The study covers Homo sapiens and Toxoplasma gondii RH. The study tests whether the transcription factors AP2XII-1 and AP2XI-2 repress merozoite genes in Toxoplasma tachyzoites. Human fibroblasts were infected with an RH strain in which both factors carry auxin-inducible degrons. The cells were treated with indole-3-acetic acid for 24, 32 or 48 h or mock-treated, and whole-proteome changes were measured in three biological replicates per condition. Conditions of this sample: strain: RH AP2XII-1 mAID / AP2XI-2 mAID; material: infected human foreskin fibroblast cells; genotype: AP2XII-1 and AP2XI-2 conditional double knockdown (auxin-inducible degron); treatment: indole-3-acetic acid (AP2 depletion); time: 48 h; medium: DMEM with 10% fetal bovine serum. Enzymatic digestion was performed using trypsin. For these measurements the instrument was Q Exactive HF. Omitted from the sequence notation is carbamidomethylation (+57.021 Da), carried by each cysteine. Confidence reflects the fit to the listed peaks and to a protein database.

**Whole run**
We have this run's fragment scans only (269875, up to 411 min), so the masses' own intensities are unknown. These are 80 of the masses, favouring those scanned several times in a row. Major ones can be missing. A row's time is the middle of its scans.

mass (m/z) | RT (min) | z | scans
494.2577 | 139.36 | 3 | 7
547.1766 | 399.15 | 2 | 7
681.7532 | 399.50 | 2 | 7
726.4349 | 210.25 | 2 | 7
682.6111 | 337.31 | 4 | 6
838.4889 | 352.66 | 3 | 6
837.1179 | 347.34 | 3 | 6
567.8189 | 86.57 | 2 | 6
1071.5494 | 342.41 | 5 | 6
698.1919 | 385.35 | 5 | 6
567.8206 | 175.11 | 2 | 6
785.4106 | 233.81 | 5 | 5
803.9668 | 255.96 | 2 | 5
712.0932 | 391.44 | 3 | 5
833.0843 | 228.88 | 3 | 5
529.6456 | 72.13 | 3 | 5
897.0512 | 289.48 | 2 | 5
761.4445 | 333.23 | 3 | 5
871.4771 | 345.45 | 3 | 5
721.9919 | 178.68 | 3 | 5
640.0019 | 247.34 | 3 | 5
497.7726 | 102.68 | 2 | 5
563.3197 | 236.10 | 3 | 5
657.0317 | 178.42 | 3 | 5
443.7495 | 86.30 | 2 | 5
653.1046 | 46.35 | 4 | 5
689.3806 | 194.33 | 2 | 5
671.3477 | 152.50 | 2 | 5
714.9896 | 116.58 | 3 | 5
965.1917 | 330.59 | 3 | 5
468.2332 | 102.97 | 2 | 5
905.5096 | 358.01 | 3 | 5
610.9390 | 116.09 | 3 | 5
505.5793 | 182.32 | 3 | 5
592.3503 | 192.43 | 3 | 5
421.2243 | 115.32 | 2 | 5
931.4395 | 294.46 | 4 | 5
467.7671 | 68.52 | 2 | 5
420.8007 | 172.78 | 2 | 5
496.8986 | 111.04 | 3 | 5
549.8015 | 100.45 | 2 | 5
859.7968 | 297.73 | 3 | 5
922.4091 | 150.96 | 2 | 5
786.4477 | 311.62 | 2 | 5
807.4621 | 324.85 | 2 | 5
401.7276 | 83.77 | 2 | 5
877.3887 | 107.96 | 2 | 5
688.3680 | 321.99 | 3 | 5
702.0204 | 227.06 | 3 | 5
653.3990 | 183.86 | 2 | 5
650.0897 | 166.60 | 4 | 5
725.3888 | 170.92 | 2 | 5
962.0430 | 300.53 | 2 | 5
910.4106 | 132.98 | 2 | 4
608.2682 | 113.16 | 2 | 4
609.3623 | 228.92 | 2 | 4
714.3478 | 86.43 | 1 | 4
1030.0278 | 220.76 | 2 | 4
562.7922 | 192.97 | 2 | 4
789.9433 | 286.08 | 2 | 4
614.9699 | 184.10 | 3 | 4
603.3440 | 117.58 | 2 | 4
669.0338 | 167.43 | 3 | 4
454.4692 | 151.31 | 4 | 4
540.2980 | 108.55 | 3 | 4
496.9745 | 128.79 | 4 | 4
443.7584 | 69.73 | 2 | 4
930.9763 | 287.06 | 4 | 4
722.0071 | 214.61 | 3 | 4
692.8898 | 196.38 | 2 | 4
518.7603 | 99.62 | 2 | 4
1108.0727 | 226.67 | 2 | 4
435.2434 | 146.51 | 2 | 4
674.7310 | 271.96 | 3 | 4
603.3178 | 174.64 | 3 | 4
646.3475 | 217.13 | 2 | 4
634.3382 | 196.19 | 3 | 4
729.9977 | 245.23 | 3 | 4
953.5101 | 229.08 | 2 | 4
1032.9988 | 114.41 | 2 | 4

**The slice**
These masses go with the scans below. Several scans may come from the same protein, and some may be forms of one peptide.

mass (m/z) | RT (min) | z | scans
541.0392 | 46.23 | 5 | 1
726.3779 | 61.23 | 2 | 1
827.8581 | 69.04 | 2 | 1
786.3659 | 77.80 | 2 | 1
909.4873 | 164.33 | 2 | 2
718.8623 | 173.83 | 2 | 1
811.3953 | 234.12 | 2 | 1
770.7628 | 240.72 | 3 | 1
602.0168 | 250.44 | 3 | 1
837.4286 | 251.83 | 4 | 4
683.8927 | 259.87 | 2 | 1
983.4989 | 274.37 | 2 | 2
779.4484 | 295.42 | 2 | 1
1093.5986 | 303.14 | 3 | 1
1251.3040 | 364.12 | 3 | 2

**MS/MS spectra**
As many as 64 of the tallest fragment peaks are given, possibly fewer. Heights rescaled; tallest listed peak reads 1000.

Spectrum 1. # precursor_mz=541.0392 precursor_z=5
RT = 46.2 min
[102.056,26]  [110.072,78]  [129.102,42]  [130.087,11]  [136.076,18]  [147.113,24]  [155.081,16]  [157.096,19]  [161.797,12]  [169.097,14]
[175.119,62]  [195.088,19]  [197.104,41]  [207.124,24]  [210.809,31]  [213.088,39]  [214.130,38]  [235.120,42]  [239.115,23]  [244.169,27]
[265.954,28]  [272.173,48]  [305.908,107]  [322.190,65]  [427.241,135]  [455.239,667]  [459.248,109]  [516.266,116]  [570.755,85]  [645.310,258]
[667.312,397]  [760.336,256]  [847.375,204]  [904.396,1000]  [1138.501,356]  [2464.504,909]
Suggested sequence: GRPSGPDEEETHAAEPHGSDEGHFR
Chance of being right: 99%
Could also be: none
Peak assignments: imm(E) at 102.056, imm(H) at 110.072, internal-GP at 155.081, y1 at 175.119, internal-HG at 195.088, b2-NH3 at 197.104, internal-PH-CO at 207.124, internal-PD at 213.088, b2 at 214.130, internal-PH at 235.120, internal-TH at 239.115, y2 at 322.190, a5 at 427.241, b5 at 455.239, y3 at 459.248, y4 at 516.266, y5 at 645.310, b7 at 667.312, y6 at 760.336, y7 at 847.375, y8 at 904.396, y10 at 1138.501

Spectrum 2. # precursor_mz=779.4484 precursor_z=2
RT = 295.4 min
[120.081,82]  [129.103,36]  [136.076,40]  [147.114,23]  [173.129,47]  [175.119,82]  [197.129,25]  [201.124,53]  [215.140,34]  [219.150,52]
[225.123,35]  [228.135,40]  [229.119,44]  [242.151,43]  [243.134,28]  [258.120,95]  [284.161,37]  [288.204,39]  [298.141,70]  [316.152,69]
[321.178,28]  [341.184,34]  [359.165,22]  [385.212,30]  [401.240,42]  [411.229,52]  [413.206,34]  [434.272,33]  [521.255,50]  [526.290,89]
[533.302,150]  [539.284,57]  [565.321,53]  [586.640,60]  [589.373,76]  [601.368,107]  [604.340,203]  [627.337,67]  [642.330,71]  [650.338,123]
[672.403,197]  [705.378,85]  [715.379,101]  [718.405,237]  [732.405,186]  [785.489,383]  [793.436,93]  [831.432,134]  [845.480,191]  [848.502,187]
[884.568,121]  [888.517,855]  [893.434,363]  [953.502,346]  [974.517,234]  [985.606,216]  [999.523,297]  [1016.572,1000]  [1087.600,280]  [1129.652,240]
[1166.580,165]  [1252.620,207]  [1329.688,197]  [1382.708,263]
Suggested sequence: IDSLLQGIESITLR
Chance of being right: 99%
Could also be: none
Peak assignments: y1 at 175.119, a2 at 201.124, b2 at 229.119, y2 at 288.204, b3-H2O at 298.141, b3 at 316.152, b4-H2O at 411.229, y5 at 589.373, y6 at 718.405, y8 at 888.517, y9 at 1016.572, y10 at 1129.652

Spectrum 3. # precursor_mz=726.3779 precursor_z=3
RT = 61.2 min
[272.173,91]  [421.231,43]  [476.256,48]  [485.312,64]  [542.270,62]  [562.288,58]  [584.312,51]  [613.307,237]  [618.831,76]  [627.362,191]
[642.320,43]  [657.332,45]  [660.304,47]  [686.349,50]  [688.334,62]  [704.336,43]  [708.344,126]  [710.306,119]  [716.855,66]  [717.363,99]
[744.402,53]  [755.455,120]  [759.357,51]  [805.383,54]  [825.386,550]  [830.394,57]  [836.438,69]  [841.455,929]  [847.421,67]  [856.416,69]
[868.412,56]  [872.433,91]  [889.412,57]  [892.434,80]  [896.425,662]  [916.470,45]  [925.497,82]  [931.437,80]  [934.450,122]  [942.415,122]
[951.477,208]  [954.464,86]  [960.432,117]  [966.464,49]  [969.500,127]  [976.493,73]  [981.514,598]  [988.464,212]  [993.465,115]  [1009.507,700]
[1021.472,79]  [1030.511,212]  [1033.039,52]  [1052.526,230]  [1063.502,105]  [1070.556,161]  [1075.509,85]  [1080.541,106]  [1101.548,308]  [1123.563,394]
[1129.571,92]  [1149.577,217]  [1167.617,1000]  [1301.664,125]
Suggested sequence: RADAGAAPDALPTQPQEAQLR via the M+1 peak
Chance of being right: 90%
Could also be: none
Peak assignments: y7++ at 421.231, y8-H2O++ at 476.256, b6 at 542.270, y10++ at 584.312, b7 at 613.307, y6 at 744.402, b9 at 825.386, y7 at 841.455, b10 at 896.425, a11 at 981.514, b11 at 1009.507, y9 at 1070.556, y10 at 1167.617

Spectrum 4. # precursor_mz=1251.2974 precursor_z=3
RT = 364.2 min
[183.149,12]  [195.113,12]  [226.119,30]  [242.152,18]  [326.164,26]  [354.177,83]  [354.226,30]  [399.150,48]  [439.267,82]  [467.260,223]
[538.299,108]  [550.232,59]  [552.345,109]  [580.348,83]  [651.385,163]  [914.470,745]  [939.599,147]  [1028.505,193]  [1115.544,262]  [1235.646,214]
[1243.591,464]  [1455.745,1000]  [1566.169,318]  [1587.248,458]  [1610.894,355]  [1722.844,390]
Suggested sequence: LPQQIALAFLDGEDATAYLHELVQSNPGGTQVEAR
Chance of being right: 60%
Could also be: none
Peak assignments: a2 at 183.149, internal-PQ at 226.119, internal-QI at 242.152, internal-PQQ at 354.177, a4 at 439.267, b4 at 467.260, internal-PQQIA at 538.299, b5 at 580.348, b6 at 651.385, y9 at 914.470, y10 at 1028.505, y11 at 1115.544, y12 at 1243.591, y14 at 1455.745

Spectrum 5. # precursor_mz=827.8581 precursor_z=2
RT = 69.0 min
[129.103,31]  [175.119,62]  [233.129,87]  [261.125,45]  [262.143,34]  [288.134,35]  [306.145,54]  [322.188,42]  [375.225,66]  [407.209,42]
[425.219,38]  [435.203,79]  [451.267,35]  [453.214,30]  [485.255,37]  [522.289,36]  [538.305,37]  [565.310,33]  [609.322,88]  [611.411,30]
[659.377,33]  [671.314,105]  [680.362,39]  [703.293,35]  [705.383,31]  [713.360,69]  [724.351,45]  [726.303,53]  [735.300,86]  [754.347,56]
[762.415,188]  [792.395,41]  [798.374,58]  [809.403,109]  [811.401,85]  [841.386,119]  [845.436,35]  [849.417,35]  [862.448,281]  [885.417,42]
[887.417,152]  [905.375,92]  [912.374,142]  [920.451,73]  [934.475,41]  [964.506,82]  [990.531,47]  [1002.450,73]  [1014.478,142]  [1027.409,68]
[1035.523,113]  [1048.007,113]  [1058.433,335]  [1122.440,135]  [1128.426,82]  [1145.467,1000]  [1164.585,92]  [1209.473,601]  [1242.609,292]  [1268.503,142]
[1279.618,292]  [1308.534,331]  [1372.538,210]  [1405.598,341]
Suggested sequence: none found

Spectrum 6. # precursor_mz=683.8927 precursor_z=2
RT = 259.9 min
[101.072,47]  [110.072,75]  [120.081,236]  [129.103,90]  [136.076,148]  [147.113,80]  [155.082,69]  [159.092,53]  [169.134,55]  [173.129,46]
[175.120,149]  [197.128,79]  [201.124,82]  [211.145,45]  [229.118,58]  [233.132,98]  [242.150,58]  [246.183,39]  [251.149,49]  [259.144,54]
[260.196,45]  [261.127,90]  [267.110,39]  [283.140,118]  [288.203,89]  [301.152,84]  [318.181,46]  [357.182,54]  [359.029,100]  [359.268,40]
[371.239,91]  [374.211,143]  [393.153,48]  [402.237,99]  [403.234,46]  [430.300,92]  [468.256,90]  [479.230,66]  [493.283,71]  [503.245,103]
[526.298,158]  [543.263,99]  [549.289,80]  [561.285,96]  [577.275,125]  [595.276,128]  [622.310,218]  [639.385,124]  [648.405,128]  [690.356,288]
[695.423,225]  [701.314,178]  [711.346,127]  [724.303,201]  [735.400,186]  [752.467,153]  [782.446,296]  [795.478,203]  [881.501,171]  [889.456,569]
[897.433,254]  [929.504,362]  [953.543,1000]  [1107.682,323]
Suggested sequence: ATQIGTFFAAIVK
Chance of being right: 99%
Could also be: none
Peak assignments: imm(Q) at 101.072, imm(F) at 120.081, y1-H2O at 129.103, y1 at 147.113, b2-H2O at 155.082, y2 at 246.183, b3-H2O at 283.140, b3 at 301.152, y3 at 359.268, internal-FAAI at 403.234, y4 at 430.300, y6 at 648.405, y7 at 795.478, y9 at 953.543

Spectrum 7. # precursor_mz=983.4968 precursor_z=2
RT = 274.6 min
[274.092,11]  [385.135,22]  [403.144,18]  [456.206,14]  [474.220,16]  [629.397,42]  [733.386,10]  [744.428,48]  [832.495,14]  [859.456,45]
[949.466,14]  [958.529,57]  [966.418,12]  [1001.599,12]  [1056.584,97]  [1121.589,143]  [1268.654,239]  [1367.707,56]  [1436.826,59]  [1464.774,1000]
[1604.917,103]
Suggested sequence: EGTDVPVFYVDDLLVER
Chance of being right: 99%
Could also be: none
Peak assignments: b4-H2O at 385.135, b4 at 403.144, y5 at 629.397, y6 at 744.428, y7 at 859.456, y8 at 958.529, y9 at 1121.589, y10 at 1268.654, y11 at 1367.707, y12 at 1464.774

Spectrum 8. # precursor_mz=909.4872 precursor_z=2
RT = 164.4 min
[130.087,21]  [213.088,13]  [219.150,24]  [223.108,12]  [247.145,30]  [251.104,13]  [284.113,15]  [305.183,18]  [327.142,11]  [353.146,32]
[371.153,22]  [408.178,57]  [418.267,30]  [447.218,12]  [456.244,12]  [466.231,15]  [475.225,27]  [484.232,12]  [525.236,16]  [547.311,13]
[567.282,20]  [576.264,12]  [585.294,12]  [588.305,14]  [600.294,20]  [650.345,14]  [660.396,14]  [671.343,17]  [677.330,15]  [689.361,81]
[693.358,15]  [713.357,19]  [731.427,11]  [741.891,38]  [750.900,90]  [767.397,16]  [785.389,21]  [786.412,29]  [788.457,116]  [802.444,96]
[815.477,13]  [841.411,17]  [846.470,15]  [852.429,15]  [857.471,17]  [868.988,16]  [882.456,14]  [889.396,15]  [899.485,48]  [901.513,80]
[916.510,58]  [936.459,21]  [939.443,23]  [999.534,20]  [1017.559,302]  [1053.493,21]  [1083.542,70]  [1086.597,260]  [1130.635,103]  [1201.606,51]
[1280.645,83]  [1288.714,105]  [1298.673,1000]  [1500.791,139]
Suggested sequence: VFAPDGTITQGALEIASK
Chance of being right: 99%
Could also be: none
Peak assignments: y1-NH3 at 130.087, a2 at 219.150, b2 at 247.145, y3 at 305.183, y4 at 418.267, y5 at 547.311, y6 at 660.396, y7 at 731.427, y15-H2O++ at 741.891, y15++ at 750.900, y16++ at 786.412, y8 at 788.457, y9-NH3 at 899.485, y9 at 916.510, y10 at 1017.559, y11 at 1130.635, y13 at 1288.714, y15 at 1500.791

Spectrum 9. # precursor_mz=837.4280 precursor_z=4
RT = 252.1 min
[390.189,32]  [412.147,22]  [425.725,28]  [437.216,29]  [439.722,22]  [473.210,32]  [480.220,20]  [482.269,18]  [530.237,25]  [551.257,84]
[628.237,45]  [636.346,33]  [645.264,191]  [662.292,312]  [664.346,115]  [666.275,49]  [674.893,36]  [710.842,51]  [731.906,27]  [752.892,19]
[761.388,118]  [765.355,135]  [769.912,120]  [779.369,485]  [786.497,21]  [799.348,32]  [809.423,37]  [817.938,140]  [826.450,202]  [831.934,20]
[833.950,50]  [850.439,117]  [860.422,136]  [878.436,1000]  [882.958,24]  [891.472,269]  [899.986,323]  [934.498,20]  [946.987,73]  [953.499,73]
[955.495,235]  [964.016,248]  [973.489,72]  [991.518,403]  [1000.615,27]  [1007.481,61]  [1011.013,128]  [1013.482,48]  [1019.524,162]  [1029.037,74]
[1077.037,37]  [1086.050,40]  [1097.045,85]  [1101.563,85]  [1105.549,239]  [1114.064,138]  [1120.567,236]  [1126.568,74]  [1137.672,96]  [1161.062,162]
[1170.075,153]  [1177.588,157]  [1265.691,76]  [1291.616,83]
Suggested sequence: not identified

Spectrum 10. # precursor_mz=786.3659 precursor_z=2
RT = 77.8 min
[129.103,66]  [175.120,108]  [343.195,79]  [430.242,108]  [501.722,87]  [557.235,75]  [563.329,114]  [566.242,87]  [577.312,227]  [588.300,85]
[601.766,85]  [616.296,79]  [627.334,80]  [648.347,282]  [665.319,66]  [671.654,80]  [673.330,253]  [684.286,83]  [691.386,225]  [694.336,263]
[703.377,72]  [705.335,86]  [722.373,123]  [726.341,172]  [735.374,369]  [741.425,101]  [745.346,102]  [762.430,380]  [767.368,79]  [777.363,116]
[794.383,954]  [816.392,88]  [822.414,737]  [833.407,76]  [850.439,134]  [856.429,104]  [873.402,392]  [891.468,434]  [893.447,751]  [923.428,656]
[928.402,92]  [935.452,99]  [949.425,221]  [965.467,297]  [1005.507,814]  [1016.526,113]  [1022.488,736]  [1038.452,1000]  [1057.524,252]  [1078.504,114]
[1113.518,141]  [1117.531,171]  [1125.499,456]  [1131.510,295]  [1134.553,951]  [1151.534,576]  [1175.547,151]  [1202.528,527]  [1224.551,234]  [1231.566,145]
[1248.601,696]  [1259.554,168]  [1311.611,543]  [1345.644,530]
Suggested sequence: YPSVCDQAAYLER
Chance of being right: 90%
Could also be: none
Peak assignments: y1 at 175.120, y6 at 722.373, p-H2O++ at 777.363, y7-NH3 at 833.407, y7 at 850.439, y8 at 965.467, y9 at 1125.499, y10 at 1224.551, y11 at 1311.611
Another precursor seems to contribute: AGEEKTQEEEAMEASSAFSAPR/3 at m/z 785.69, with y4 at 430.242, y5 at 577.312, b6 at 616.296, y6 at 648.347, y7 at 735.374, y8 at 822.414, y9 at 893.447, y10 at 1022.488

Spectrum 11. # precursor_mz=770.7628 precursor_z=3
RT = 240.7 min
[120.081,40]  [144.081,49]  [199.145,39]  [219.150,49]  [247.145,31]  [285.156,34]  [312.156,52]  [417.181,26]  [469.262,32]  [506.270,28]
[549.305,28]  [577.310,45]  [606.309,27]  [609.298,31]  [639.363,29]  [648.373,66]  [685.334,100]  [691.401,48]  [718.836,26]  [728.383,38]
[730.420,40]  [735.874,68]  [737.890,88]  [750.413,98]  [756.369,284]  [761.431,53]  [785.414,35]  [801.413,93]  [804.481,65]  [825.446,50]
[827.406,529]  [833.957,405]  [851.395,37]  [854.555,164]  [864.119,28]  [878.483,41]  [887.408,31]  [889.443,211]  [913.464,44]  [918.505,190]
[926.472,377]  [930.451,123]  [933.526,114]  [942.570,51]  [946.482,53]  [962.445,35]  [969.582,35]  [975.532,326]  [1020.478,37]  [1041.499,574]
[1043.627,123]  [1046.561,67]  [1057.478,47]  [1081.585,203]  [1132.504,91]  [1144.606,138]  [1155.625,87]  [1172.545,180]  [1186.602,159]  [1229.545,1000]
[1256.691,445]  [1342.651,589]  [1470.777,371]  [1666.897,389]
Suggested sequence: VFIGNLPVDVTDADLRPVLEK
Chance of being right: 90%
Could also be: none
Peak assignments: imm(F) at 120.081, a2 at 219.150, b2 at 247.145, internal-IGN at 285.156, internal-PVD at 312.156, y14++ at 785.414, y15-NH3++ at 825.446, y15++ at 833.957, y7 at 854.555, y8 at 969.582, b11 at 1155.625, y11 at 1256.691, y13 at 1470.777, y15 at 1666.897

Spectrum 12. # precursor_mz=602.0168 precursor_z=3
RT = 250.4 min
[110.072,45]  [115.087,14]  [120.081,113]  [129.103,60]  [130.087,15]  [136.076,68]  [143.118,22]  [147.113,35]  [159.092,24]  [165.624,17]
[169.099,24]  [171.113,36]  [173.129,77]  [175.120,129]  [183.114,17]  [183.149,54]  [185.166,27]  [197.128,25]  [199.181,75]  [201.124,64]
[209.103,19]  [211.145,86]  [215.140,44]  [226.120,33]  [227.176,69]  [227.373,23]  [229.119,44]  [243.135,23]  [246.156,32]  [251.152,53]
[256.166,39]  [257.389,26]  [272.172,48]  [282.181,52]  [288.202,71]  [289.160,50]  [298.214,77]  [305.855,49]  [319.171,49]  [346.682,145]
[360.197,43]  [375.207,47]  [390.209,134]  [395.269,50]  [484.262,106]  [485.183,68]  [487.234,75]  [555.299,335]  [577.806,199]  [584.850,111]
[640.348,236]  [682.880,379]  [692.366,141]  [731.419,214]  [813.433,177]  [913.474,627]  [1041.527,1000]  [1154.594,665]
Suggested sequence: LLAAAPIIQCLHAISGR
Chance of being right: 98%
Could also be: none
Peak assignments: imm(H) at 110.072, internal-AP at 169.099, internal-IS-CO at 173.129, y1 at 175.120, internal-IS-H2O at 183.114, internal-PI-CO at 183.149, a2 at 199.181, internal-IS at 201.124, internal-HA at 209.103, internal-PI at 211.145, b2 at 227.176, internal-LH at 251.152, internal-LAA at 256.166, internal-API at 282.181, b3 at 298.214, y3 at 319.171, internal-APII at 395.269, y10++ at 577.806, y6 at 640.348, y12++ at 682.880, y8 at 913.474, y9 at 1041.527, y10 at 1154.594

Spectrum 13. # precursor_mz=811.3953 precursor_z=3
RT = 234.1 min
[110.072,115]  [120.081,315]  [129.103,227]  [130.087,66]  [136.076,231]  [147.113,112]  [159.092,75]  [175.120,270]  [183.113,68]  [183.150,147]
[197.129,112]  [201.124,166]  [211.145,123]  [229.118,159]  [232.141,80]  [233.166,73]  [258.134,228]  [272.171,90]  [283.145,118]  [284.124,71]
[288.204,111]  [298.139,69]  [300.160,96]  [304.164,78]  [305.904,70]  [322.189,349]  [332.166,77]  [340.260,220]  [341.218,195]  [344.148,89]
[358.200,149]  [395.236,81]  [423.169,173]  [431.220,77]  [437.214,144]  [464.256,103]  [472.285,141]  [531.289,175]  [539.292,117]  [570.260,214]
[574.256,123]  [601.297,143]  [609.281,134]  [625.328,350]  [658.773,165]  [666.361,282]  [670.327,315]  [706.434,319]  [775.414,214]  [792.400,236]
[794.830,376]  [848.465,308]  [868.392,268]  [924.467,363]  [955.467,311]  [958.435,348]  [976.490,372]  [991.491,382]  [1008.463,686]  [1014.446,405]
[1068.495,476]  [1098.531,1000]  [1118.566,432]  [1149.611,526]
Suggested sequence: no confident match

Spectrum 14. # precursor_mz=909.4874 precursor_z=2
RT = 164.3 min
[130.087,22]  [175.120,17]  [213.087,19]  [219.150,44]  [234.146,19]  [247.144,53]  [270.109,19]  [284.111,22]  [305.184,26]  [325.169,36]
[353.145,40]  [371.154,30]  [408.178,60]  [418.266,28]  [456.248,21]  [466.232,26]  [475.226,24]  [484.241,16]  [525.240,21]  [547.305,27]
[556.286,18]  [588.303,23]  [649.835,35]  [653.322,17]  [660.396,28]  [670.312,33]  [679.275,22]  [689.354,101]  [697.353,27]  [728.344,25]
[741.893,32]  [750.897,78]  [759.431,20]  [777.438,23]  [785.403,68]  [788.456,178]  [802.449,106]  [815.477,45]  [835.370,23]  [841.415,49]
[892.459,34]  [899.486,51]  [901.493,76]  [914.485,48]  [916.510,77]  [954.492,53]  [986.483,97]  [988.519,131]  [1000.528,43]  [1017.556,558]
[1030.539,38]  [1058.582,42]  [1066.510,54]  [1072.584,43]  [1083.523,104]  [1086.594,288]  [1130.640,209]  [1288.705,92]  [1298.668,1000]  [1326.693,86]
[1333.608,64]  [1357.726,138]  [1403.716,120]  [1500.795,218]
The same precursor as scan 8 and at about the same time. Recurring here: that scan's y6, y8, y9, y10, y11, y13, y15 and y15++.
Suggested sequence: VFAPDGTITQGALEIASK
Chance of being right: 99%
Could also be: none
Peak assignments: y1-NH3 at 130.087, a2 at 219.150, y2 at 234.146, b2 at 247.144, internal-PDG at 270.109, y3 at 305.184, internal-PDGT at 371.154, y4 at 418.266, internal-PDGTI at 484.241, y5 at 547.305, y6 at 660.396, b7-H2O at 670.312, y15-H2O++ at 741.893, y15++ at 750.897, y8 at 788.456, y9-NH3 at 899.486, y9 at 916.510, y10-NH3 at 1000.528, y10 at 1017.556, b10 at 1030.539, y11 at 1130.640, y13 at 1288.705, y14 at 1403.716, y15 at 1500.795

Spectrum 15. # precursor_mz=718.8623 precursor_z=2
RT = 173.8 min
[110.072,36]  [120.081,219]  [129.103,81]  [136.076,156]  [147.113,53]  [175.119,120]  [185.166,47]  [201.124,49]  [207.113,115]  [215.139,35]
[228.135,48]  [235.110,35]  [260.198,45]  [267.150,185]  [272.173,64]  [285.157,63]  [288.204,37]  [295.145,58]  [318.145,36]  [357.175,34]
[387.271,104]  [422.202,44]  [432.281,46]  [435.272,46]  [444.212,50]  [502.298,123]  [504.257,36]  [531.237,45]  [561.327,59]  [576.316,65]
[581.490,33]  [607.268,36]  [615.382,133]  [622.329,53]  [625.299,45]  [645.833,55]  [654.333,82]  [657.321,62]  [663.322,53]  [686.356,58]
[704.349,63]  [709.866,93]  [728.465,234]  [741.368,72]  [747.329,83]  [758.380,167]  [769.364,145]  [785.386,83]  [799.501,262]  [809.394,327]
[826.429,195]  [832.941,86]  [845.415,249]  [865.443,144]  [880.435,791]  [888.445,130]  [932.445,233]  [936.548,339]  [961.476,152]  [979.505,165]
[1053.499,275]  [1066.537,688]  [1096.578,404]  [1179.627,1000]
Suggested sequence: EQLSVACVDFLR
Chance of being right: 90%
Could also be: none
Peak assignments: imm(F) at 120.081, y1 at 175.119, internal-LS at 201.124, y2 at 288.204, y3 at 435.272, y11-NH3++ at 645.833, p-H2O++ at 709.866, y6 at 809.394, y7 at 880.435, y8 at 979.505, y9 at 1066.537, y10 at 1179.627
Another precursor seems to contribute: FFEGTAQQM(ox)CHALLDVIR/3 at m/z 718.02, with b2 at 295.145, y3 at 387.271, y4 at 502.298, y5 at 615.382, y6 at 728.465, y7 at 799.501

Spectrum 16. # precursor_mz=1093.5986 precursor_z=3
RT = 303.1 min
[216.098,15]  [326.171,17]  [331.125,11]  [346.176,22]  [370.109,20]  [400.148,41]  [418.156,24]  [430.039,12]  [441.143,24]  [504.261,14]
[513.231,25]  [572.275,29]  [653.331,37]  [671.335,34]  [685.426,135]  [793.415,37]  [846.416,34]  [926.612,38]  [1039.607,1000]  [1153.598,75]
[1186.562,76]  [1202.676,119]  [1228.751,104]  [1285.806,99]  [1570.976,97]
Suggested sequence: NTDSLPFTPEVPPLSGLNNPYVLKPLSAVAK
Chance of being right: 60%
Could also be: none
Peak assignments: b2 at 216.098, internal-PEV at 326.171, b3 at 331.125, internal-PFT at 346.176, b4-H2O at 400.148, b4 at 418.156, b5-H2O at 513.231, internal-PFTPE at 572.275, y7 at 685.426, y9 at 926.612, y20++ at 1039.607

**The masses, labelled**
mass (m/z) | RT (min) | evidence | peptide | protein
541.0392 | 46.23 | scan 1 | GRPSGPDEEETHAAEPHGSDEGHFR | RNA recognition motif-containing protein (V4Z4D5)
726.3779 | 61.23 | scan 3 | RADAGAAPDALPTQPQEAQLR via the M+1 peak | RNA recognition motif-containing protein (V4Z4D5)
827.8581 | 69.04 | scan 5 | unlabelled | -
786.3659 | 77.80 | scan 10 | YPSVCDQAAYLER | Leucine rich repeat containing protein (A0A0F7UPY4)
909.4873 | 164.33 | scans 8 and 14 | VFAPDGTITQGALEIASK | RNA recognition motif-containing protein (V4Z4D5)
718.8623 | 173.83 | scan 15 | EQLSVACVDFLR | Leucine rich repeat containing protein (A0A0F7UPY4)
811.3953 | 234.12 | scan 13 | unlabelled | -
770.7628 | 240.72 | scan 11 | VFIGNLPVDVTDADLRPVLEK | RNA recognition motif-containing protein (V4Z4D5)
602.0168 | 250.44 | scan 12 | LLAAAPIIQCLHAISGR | Leucine rich repeat containing protein (A0A0F7UPY4)
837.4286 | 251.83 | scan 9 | unlabelled | -
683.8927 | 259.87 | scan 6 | ATQIGTFFAAIVK | Leucine rich repeat containing protein (A0A0F7UPY4)
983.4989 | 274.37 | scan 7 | EGTDVPVFYVDDLLVER | Tic22-like family protein (V5B4E7)
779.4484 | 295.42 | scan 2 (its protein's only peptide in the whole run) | IDSLLQGIESITLR | Patched family domain-containing protein,conserved (V4ZFB6) (rests on one peptide)
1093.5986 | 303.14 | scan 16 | NTDSLPFTPEVPPLSGLNNPYVLKPLSAVAK (uncertain) | Leucine rich repeat containing protein (A0A0F7UPY4), if the peptide is right
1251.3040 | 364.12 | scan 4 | LPQQIALAFLDGEDATAYLHELVQSNPGGTQVEAR (uncertain) | Tic22-like family protein (V5B4E7), if the peptide is right

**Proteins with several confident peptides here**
- Scans 1, 3, 8, 11 and 14: 4 peptides of RNA recognition motif-containing protein (BN1205_057470, V4Z4D5, Toxoplasma gondii). These scans cover residues 27-47, 175-199, 205-222 and 487-507 of its 1123 residues.
- Scans 6, 10, 12 and 15: 4 peptides of Leucine rich repeat containing protein (BN1205_053180, A0A0F7UPY4, Toxoplasma gondii). These scans cover residues 723-735, 908-919, 933-945 and 1587-1603 of its 1855 residues. Scan 16 may belong here too.